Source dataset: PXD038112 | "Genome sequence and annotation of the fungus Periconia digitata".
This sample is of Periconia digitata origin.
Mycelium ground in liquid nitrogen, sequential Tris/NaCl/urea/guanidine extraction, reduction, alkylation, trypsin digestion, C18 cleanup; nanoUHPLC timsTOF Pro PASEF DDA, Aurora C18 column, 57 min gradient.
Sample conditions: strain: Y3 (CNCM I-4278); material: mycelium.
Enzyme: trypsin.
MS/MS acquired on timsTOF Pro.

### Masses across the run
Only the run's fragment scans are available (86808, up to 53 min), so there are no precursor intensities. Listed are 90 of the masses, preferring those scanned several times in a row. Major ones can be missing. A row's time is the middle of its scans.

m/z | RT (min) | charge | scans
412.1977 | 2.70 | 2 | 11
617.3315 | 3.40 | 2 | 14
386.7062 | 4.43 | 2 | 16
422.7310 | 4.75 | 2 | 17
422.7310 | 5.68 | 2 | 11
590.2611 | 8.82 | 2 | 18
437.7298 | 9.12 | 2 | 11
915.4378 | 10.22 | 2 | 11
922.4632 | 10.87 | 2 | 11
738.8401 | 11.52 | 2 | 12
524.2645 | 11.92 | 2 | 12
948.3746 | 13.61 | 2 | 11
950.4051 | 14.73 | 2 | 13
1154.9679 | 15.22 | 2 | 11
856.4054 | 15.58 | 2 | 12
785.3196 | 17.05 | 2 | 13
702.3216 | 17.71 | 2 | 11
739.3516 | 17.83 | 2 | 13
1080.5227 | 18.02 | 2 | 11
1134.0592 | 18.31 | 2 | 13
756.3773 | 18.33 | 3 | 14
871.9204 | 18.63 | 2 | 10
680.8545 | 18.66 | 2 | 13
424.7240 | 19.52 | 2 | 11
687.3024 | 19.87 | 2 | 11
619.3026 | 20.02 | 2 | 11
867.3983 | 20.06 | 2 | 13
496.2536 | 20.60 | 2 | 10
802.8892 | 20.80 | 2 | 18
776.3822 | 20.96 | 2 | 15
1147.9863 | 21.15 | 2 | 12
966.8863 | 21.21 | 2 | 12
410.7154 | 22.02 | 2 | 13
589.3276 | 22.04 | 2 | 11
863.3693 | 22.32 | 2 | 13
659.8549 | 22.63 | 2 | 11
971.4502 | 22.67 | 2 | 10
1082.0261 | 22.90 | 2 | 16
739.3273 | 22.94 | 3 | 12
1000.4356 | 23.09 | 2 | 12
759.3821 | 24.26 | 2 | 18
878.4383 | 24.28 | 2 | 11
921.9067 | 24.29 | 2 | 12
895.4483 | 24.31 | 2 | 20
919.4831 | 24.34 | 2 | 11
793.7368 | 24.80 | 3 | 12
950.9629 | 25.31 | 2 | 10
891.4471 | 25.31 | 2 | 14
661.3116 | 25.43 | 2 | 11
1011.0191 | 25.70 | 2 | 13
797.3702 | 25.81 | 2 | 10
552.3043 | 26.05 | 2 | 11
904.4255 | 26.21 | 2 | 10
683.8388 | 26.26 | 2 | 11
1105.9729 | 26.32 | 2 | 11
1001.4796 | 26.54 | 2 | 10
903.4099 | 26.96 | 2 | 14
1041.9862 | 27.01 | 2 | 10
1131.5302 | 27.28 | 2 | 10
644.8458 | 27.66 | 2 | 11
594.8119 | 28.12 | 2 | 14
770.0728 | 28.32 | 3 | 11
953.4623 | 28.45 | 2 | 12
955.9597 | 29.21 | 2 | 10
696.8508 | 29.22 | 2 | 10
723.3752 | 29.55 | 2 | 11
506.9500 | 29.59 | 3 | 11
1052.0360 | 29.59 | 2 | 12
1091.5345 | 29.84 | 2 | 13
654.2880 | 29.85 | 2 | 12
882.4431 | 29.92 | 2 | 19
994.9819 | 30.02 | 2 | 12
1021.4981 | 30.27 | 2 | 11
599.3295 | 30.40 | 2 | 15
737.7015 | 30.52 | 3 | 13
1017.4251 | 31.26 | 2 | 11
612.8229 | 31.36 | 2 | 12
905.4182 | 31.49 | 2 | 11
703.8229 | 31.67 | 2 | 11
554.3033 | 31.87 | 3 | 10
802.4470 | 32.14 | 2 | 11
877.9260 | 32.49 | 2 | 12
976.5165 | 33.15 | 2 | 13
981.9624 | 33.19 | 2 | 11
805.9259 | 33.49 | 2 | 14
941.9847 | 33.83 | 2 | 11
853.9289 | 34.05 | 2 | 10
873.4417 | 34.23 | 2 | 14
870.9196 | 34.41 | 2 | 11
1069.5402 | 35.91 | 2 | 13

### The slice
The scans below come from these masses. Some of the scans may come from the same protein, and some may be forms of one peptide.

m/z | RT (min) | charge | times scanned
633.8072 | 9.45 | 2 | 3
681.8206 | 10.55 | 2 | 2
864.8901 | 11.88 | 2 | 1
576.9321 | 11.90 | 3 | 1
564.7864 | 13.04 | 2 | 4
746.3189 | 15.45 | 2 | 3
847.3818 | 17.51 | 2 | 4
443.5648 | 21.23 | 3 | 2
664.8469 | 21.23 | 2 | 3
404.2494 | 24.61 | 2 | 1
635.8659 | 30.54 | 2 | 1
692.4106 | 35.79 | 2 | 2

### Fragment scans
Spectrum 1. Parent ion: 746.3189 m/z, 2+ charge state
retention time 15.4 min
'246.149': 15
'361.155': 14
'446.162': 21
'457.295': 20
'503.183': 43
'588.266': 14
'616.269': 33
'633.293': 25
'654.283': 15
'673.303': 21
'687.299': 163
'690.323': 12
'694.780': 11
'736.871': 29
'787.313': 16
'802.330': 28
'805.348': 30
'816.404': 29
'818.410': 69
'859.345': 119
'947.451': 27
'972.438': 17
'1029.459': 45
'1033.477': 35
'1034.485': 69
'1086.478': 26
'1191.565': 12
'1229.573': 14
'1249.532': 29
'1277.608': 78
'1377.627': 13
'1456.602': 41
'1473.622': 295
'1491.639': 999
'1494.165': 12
Labelled peaks:
- 446.162: b5-NH3+
- 503.183: b6-NH3+
- 616.269: b7-NH3+
- 633.293: b7+
- 673.303: b8-NH3+
- 687.299: y6+
- 690.323: b8+
- 802.330: y7+
- 805.348: b9+
- 859.345: y8+
- 972.438: y9+
- 1029.459: y10+
- 1086.478: y11+
- 1249.532: y12+
- 1491.639: parent+
Proposed peptide: QGGYGGLGDPNDDAR
How sure: 99%

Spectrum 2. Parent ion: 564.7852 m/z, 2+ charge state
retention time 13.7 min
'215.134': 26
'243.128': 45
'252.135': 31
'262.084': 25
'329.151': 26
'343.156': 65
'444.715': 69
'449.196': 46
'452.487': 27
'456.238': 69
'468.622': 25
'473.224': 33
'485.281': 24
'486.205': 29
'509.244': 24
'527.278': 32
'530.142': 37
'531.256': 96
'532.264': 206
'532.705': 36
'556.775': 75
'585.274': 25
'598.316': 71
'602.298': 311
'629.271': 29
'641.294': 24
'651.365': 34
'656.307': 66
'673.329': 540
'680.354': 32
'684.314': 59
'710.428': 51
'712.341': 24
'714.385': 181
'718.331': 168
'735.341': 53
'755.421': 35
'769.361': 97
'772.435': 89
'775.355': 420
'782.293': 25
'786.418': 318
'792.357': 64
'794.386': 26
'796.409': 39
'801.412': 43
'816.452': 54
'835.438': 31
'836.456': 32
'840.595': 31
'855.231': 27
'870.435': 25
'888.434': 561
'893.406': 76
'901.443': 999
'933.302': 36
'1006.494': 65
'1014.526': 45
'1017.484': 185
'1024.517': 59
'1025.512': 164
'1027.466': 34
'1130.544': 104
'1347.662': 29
Labelled peaks:
- 343.156: b3+
- 456.238: b4+
- 527.278: b5+
- 531.256: y4+
- 585.274: y5-NH3+
- 598.316: b6+
- 602.298: y5+
- 656.307: y6-NH3+
- 673.329: y6+
- 786.418: y7+
- 901.443: y8+
- 1014.526: y9+
Proposed peptide: NLDLAANQNR
How sure: 99%
Further peaks fit a co-eluting peptide: LELGGEPSGGSK [z=2] - y8+ 718.331, y9+ 775.355, y10+ 888.434, y11+ 1017.484

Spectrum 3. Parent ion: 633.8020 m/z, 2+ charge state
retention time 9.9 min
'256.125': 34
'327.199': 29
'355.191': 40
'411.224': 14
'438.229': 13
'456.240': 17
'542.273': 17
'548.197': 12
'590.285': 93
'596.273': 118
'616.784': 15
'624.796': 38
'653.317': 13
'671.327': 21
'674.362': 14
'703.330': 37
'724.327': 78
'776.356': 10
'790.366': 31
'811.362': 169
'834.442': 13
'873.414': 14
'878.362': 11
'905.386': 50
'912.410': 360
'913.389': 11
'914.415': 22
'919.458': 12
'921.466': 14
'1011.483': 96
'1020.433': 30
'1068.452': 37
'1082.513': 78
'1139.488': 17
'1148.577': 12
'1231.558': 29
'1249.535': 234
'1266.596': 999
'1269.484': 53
Labelled peaks:
- 256.125: b3+
- 327.199: a4+
- 355.191: b4+
- 438.229: b5-H2O+
- 456.240: b5+
- 590.285: y12++
- 596.273: y6+
- 624.796: parent-H2O++
- 653.317: b7-H2O+
- 671.327: b7+
- 724.327: y7+
- 811.362: y8+
- 912.410: y9+
- 1011.483: y10+
- 1082.513: y11+
- 1266.596: parent+
Proposed peptide: SPAVTSQGGSYGR
How sure: 99%

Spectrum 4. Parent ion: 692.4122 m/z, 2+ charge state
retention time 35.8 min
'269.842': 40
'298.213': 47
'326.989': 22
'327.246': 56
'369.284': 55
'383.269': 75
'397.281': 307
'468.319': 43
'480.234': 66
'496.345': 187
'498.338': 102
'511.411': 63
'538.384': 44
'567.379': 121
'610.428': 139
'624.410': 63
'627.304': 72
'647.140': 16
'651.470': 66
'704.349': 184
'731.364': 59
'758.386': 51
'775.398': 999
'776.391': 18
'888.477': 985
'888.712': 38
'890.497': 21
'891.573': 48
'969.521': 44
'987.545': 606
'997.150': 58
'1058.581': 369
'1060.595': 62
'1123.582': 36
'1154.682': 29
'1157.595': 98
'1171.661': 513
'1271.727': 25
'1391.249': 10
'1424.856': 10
Labelled peaks:
- 369.284: a4+
- 397.281: b4+
- 496.345: b5+
- 704.349: y6+
- 775.398: y7+
- 888.477: y8+
- 969.521: y9-H2O+
- 987.545: y9+
- 1058.581: y10+
- 1171.661: y11+
Proposed peptide: IVLAVLATEEGLR
How sure: 99%

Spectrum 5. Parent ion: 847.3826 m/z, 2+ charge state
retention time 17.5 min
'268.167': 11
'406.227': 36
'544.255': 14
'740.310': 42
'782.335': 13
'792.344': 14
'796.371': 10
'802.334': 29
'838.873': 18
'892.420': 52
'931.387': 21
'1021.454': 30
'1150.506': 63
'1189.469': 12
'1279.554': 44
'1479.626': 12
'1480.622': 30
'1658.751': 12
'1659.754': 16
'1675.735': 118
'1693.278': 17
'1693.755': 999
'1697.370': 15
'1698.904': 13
Labelled peaks:
- 268.167: b3-H2O+
- 406.227: y4+
- 544.255: b5+
- 740.310: y13++
- 782.335: y14-NH3++
- 802.334: b7+
- 838.873: parent-NH3++
- 892.420: y8+
- 931.387: b8+
- 1021.454: y9+
- 1150.506: y10+
- 1189.469: b10+
- 1279.554: y11+
- 1479.626: y13+
- 1693.755: parent+
Proposed peptide: LTAEEEEEEEVSATK
How sure: 99%

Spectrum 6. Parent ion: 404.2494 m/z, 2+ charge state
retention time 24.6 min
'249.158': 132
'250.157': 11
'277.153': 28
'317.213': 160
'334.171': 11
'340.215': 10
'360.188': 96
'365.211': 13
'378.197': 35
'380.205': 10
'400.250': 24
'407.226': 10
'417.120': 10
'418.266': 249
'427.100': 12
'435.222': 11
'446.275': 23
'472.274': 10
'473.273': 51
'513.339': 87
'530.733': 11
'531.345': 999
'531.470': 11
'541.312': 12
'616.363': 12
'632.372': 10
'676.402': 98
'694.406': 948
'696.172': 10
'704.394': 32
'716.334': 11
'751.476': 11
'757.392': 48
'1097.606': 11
Labelled peaks:
- 249.158: a2+
- 277.153: b2+
- 317.213: y3+
- 360.188: internal YLT-H2O
- 378.197: internal YLT
- 400.250: y4-H2O+
- 418.266: y4+
- 473.273: b4-H2O+
- 513.339: y5-H2O+
- 531.345: y5+
- 676.402: y6-H2O+
- 694.406: y6+
Proposed peptide: LYLTIGK
How sure: 90%

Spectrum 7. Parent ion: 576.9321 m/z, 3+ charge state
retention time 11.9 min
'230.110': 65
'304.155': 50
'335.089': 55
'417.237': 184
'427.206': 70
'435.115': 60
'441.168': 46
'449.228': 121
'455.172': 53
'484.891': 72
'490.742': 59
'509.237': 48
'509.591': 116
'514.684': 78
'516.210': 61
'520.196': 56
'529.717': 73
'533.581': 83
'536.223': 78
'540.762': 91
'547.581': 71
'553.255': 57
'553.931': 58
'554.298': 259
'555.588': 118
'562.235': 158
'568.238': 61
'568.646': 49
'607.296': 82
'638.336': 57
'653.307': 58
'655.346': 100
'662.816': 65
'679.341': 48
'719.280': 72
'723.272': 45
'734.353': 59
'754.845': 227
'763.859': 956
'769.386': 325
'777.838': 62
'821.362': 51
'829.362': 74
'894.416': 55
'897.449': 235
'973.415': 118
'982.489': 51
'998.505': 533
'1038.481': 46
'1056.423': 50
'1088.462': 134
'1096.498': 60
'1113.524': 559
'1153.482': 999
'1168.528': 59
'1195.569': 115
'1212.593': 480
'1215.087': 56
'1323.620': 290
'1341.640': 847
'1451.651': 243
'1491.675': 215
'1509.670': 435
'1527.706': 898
Labelled peaks:
- 230.110: internal TQ
- 304.155: y2+
- 417.237: y3+
- 449.228: y7++
- 490.742: y8-H2O++
- 553.255: y14+++
- 554.298: y4+
- 638.336: y5-NH3+
- 655.346: y5+
- 662.816: y11-NH3++
- 754.845: y13-H2O++
- 763.859: y13++
- 769.386: y6+
- 777.838: b14++
- 897.449: y7+
- 998.505: y8+
- 1056.423: b10-H2O+
- 1096.498: y9-NH3+
- 1113.524: y9+
- 1195.569: y10-NH3+
- 1212.593: y10+
- 1323.620: y11-H2O+
- 1341.640: y11+
- 1451.651: y12-H2O+
- 1509.670: y13-NH3+
Proposed peptide: AMGQEVDTQNTHIER
How sure: 99%

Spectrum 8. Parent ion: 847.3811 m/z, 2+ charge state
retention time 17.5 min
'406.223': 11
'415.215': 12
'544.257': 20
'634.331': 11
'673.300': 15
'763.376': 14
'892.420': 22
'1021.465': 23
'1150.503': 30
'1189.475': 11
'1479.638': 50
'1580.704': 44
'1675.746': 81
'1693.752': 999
Same precursor as scan 5 and at about the same time. The peaks in common include scan 5's b5+, b10+, y4+, y8+, y9+, y10+ and y13+.
Labelled peaks:
- 406.223: y4+
- 415.215: b4+
- 544.257: b5+
- 634.331: y6+
- 673.300: b6+
- 763.376: y7+
- 892.420: y8+
- 1021.465: y9+
- 1150.503: y10+
- 1189.475: b10+
- 1479.638: y13+
- 1693.752: parent+
Proposed peptide: LTAEEEEEEEVSATK
How sure: 99%

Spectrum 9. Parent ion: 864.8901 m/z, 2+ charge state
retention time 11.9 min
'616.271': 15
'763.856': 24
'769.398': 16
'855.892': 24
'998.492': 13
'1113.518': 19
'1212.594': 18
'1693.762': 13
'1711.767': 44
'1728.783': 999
Same neutral mass as scan 7, at another charge and at about the same time. Recurring here: scan 7's y8+, y9+, y10+ and y13++.
Labelled peaks:
- 616.271: b6+
- 763.856: y13++
- 855.892: parent-H2O++
- 998.492: y8+
- 1113.518: y9+
- 1212.594: y10+
- 1728.783: parent+
Proposed peptide: AMGQEVDTQNTHIER
How sure: 90%

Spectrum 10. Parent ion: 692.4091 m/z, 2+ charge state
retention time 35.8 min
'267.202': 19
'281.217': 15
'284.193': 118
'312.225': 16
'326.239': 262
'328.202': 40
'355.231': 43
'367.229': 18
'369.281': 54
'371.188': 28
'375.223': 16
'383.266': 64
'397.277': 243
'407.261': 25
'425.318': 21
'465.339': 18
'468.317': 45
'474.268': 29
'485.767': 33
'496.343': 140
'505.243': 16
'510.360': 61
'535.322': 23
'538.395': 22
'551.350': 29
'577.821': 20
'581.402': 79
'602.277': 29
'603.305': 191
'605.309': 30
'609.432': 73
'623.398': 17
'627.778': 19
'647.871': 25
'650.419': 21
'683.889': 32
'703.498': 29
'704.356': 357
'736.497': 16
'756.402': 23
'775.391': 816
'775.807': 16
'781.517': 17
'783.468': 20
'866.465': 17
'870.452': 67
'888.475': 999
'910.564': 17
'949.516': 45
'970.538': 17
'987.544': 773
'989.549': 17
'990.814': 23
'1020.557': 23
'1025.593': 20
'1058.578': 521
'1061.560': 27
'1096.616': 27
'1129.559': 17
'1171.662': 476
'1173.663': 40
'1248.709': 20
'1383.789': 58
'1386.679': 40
The same precursor as scan 4 and at about the same time. The peaks in common include that scan's b4+, b5+, y6+, y7+, y8+, y9+, y10+ and y11+.
Labelled peaks:
- 284.193: internal VLA
- 326.239: b3+
- 328.202: y3-NH3+
- 355.231: internal AVLA
- 383.266: internal VLAV
- 397.277: b4+
- 474.268: y4+
- 485.767: y9-NH3++
- 496.343: b5+
- 577.821: y11-NH3++
- 603.305: y5+
- 609.432: b6+
- 683.889: parent-NH3++
- 704.356: y6+
- 775.391: y7+
- 781.517: b8+
- 870.452: y8-H2O+
- 888.475: y8+
- 910.564: b9+
- 987.544: y9+
- 1058.578: y10+
- 1096.616: b11+
- 1171.662: y11+
Proposed peptide: IVLAVLATEEGLR
How sure: 99%

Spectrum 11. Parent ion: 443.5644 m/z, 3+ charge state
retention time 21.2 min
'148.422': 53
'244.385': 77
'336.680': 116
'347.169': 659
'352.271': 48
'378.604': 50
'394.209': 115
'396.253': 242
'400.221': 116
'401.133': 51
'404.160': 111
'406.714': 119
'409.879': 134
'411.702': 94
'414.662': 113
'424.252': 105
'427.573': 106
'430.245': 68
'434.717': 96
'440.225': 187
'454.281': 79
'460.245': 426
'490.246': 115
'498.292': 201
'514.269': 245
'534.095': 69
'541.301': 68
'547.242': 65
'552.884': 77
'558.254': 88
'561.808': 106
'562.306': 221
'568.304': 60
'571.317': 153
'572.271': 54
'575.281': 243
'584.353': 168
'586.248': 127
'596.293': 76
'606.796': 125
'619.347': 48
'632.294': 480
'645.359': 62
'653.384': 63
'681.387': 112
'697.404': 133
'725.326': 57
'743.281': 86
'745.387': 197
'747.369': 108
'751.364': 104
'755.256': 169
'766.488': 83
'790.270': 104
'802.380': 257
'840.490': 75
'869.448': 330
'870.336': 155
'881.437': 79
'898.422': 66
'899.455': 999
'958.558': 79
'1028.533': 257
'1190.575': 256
Labelled peaks:
- 347.169: y3+
- 430.245: b4+
- 460.245: y4+
- 558.254: y5-NH3+
- 561.808: y11-H2O++
- 562.306: y11-NH3++
- 575.281: y5+
- 632.294: y6+
- 697.404: b7+
- 745.387: y7+
- 869.448: b9+
- 881.437: y9-H2O+
- 899.455: y9+
Proposed peptide: GMIKPGLGDIGDR
How sure: 99%

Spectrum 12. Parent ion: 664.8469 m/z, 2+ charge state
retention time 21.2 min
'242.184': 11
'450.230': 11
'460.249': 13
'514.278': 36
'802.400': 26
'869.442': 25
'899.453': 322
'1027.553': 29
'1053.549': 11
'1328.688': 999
The same neutral mass as scan 11, at another charge and at about the same time. The peaks in common include scan 11's b9+, y4+ and y9+.
Labelled peaks:
- 450.230: y9++
- 460.249: y4+
- 514.278: y10++
- 802.400: y8+
- 869.442: b9+
- 899.453: y9+
- 1027.553: y10+
- 1328.688: parent+
Proposed peptide: GMIKPGLGDIGDR
How sure: 90%

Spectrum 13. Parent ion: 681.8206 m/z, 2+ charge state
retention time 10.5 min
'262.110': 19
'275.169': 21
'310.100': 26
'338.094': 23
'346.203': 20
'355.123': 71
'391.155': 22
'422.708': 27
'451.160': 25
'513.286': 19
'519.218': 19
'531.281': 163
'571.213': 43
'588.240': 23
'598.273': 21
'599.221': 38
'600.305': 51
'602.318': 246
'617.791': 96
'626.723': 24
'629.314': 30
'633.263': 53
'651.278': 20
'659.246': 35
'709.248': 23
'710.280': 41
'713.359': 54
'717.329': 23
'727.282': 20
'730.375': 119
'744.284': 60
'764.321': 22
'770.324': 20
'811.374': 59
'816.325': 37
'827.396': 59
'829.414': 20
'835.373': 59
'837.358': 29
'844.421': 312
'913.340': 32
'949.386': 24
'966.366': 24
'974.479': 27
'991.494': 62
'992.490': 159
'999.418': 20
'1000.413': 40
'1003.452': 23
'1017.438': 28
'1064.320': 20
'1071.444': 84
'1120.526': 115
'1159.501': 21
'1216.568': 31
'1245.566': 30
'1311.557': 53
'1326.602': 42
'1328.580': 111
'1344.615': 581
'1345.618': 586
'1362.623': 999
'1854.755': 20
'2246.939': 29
Labelled peaks:
- 275.169: y3+
- 346.203: y4+
- 355.123: b3-NH3+
- 391.155: internal NEF
- 422.708: y9++
- 519.218: b4+
- 531.281: y6+
- 602.318: y7+
- 617.791: y12++
- 633.263: b5+
- 713.359: y8-NH3+
- 730.375: y8+
- 744.284: b6-NH3+
- 827.396: y9-NH3+
- 844.421: y9+
- 974.479: y10-NH3+
- 991.494: y10+
- 999.418: b9-H2O+
- 1000.413: b9-NH3+
- 1017.438: b9+
- 1071.444: b10-NH3+
- 1120.526: y11+
- 1159.501: b11+
- 1216.568: y12-H2O+
- 1362.623: parent+
Proposed peptide: QNEFNQANAAAGK
How sure: 99%

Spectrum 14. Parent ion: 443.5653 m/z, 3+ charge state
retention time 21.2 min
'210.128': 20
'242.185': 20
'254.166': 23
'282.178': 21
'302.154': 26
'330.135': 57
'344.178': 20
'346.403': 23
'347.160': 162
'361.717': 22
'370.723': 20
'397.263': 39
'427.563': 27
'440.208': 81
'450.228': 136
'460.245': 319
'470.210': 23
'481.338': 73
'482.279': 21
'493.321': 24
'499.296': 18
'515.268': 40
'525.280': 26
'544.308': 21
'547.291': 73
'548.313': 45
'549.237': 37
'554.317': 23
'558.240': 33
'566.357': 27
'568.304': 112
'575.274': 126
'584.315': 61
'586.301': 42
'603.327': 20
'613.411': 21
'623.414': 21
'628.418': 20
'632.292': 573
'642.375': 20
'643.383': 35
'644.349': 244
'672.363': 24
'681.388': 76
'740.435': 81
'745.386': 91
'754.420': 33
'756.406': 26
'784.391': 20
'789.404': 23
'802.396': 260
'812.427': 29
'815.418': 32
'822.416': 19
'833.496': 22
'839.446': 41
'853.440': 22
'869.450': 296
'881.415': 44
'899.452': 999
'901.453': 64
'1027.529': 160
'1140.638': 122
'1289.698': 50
The same precursor as scan 11 and at about the same time. Recurring here: that scan's b9+, y3+, y4+, y5+, y6+, y7+ and y9+.
Labelled peaks:
- 242.185: internal IK
- 302.154: b3+
- 330.135: y3-NH3+
- 347.160: y3+
- 440.208: internal PGLGD
- 450.228: y9++
- 460.245: y4+
- 558.240: y5-NH3+
- 575.274: y5+
- 584.315: b6+
- 632.292: y6+
- 745.386: y7+
- 754.420: b8+
- 784.391: y8-H2O+
- 802.396: y8+
- 869.450: b9+
- 899.452: y9+
- 1027.529: y10+
- 1140.638: y11+
Proposed peptide: GMIKPGLGDIGDR
How sure: 99%

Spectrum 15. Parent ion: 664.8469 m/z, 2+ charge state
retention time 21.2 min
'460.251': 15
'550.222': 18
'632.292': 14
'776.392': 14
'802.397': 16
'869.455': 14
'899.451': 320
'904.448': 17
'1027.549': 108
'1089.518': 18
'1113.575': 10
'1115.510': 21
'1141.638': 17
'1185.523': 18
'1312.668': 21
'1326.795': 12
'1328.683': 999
The same precursor as scan 12 and at about the same time. Shared peaks include scan 12's b9+, y4+, y8+, y9+ and y10+.
Labelled peaks:
- 460.251: y4+
- 632.292: y6+
- 802.397: y8+
- 869.455: b9+
- 899.451: y9+
- 1027.549: y10+
- 1328.683: parent+
Proposed peptide: GMIKPGLGDIGDR
How sure: 90%

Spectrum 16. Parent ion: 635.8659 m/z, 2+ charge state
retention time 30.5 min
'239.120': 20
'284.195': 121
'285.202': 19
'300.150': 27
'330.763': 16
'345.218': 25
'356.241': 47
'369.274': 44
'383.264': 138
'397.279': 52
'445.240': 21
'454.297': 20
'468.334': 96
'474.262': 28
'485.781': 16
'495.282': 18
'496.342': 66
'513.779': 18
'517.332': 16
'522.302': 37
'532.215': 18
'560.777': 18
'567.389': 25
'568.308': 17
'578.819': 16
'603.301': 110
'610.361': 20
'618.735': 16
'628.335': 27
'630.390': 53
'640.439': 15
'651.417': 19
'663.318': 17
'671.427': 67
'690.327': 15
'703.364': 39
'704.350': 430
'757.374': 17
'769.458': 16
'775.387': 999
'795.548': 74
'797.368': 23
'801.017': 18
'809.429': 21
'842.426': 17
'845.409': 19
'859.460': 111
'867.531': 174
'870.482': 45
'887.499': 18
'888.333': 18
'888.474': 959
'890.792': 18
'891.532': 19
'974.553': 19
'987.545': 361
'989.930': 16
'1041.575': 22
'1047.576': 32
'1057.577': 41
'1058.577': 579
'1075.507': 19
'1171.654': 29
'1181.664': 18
Against scan 10, the neutral mass is about 113.09 Da lighter. The peaks in common include that scan's y4+, y5+, y6+, y7+, y8+, y9+, y10+ and y11+. Shifted by that mass: scan 10's b4+ to 284.195 (b3+ here), b5+ to 383.264 (b4+ here), b6+ to 496.342 (b5+ here).
Labelled peaks:
- 284.195: b3+
- 300.150: internal EGL
- 345.218: y3+
- 383.264: b4+
- 397.279: internal LAVL
- 474.262: y4+
- 496.342: b5+
- 567.389: b6+
- 603.301: y5+
- 704.350: y6+
- 757.374: y7-H2O+
- 775.387: y7+
- 870.482: y8-H2O+
- 888.474: y8+
- 987.545: y9+
- 1041.575: y10-NH3+
- 1058.577: y10+
- 1171.654: y11+
Proposed peptide: VLAVLATEEGLR
How sure: 99%

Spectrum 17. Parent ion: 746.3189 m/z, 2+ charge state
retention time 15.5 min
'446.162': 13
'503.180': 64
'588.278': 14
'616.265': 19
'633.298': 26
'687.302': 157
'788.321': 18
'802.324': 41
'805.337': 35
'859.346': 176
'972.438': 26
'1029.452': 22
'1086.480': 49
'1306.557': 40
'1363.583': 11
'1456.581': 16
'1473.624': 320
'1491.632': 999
Same precursor as scan 1 and at about the same time. The peaks in common include that scan's b7+, b9+, y6+, y7+, y8+, y9+, y10+ and y11+.
Labelled peaks:
- 446.162: b5-NH3+
- 503.180: b6-NH3+
- 616.265: b7-NH3+
- 633.298: b7+
- 687.302: y6+
- 788.321: b9-NH3+
- 802.324: y7+
- 805.337: b9+
- 859.346: y8+
- 972.438: y9+
- 1029.452: y10+
- 1086.480: y11+
- 1306.557: y13+
- 1363.583: y14+
- 1491.632: parent+
Proposed peptide: QGGYGGLGDPNDDAR
How sure: 99%

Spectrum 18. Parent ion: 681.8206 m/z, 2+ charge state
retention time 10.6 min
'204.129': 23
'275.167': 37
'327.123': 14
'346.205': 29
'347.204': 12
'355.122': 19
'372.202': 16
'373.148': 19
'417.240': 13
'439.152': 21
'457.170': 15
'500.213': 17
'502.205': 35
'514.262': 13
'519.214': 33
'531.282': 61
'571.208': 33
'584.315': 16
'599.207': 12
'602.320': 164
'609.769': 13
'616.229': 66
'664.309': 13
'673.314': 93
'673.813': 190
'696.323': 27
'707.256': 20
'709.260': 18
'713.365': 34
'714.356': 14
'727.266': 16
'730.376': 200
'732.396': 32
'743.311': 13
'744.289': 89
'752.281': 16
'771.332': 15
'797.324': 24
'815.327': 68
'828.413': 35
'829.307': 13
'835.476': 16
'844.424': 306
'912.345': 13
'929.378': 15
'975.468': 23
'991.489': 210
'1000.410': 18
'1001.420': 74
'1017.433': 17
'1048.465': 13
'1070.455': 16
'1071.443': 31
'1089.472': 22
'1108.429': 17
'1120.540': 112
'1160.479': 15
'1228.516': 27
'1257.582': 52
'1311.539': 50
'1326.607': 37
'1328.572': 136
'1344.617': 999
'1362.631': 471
The same precursor as scan 13 and at about the same time. Shared peaks include that scan's y3+, y4+, y6+, y7+, y8+, y9+, y10+ and y11+.
Labelled peaks:
- 204.129: y2+
- 275.167: y3+
- 346.205: y4+
- 355.122: b3-NH3+
- 417.240: y5+
- 514.262: y6-NH3+
- 519.214: b4+
- 531.282: y6+
- 602.320: y7+
- 616.229: b5-NH3+
- 673.314: parent-NH3++
- 713.365: y8-NH3+
- 730.376: y8+
- 743.311: b6-H2O+
- 744.289: b6-NH3+
- 815.327: b7-NH3+
- 844.424: y9+
- 929.378: b8-NH3+
- 991.489: y10+
- 1000.410: b9-NH3+
- 1017.433: b9+
- 1070.455: b10-H2O+
- 1071.443: b10-NH3+
- 1120.540: y11+
- 1362.631: parent+
Proposed peptide: QNEFNQANAAAGK
How sure: 99%

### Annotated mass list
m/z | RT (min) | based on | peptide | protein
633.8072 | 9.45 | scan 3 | SPAVTSQGGSYGR | Protein transport protein SEC9 (A0A9W4UD79)
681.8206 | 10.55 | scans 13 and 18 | QNEFNQANAAAGK | Protein transport protein SEC9 (A0A9W4UD79)
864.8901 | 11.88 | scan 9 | AMGQEVDTQNTHIER | Protein transport protein SEC9 (A0A9W4UD79)
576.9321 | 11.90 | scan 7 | AMGQEVDTQNTHIER | Protein transport protein SEC9 (A0A9W4UD79)
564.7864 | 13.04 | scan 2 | NLDLAANQNR | Protein transport protein SEC9 (A0A9W4UD79)
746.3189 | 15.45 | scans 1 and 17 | QGGYGGLGDPNDDAR | Protein transport protein SEC9 (A0A9W4UD79)
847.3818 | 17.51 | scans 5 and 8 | LTAEEEEEEEVSATK | Protein transport protein SEC9 (A0A9W4UD79)
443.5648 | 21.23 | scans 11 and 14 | GMIKPGLGDIGDR | uracil phosphoribosyltransferase (A0A9W4URR6)
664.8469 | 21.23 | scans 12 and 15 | GMIKPGLGDIGDR | uracil phosphoribosyltransferase (A0A9W4URR6)
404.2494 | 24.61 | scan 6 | LYLTIGK | uracil phosphoribosyltransferase (A0A9W4URR6)
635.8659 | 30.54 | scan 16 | VLAVLATEEGLR | uracil phosphoribosyltransferase (A0A9W4URR6)
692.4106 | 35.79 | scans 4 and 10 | IVLAVLATEEGLR | uracil phosphoribosyltransferase (A0A9W4URR6)

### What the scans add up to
- Scans 1, 2, 3, 5, 7, 8, 9, 13, 17 and 18: 6 peptides of Protein transport protein SEC9 (PDIGIT_LOCUS5192, A0A9W4UD79). These scans cover residues 66-78, 103-117, 166-180, 228-237, 300-312 and 361-375 of its 398 residues.
- Scans 4, 6, 10, 11, 12, 14, 15 and 16: 4 peptides of uracil phosphoribosyltransferase (PDIGIT_LOCUS14138, A0A9W4URR6). These scans cover residues 176-188 and 213-232 of its 232 residues.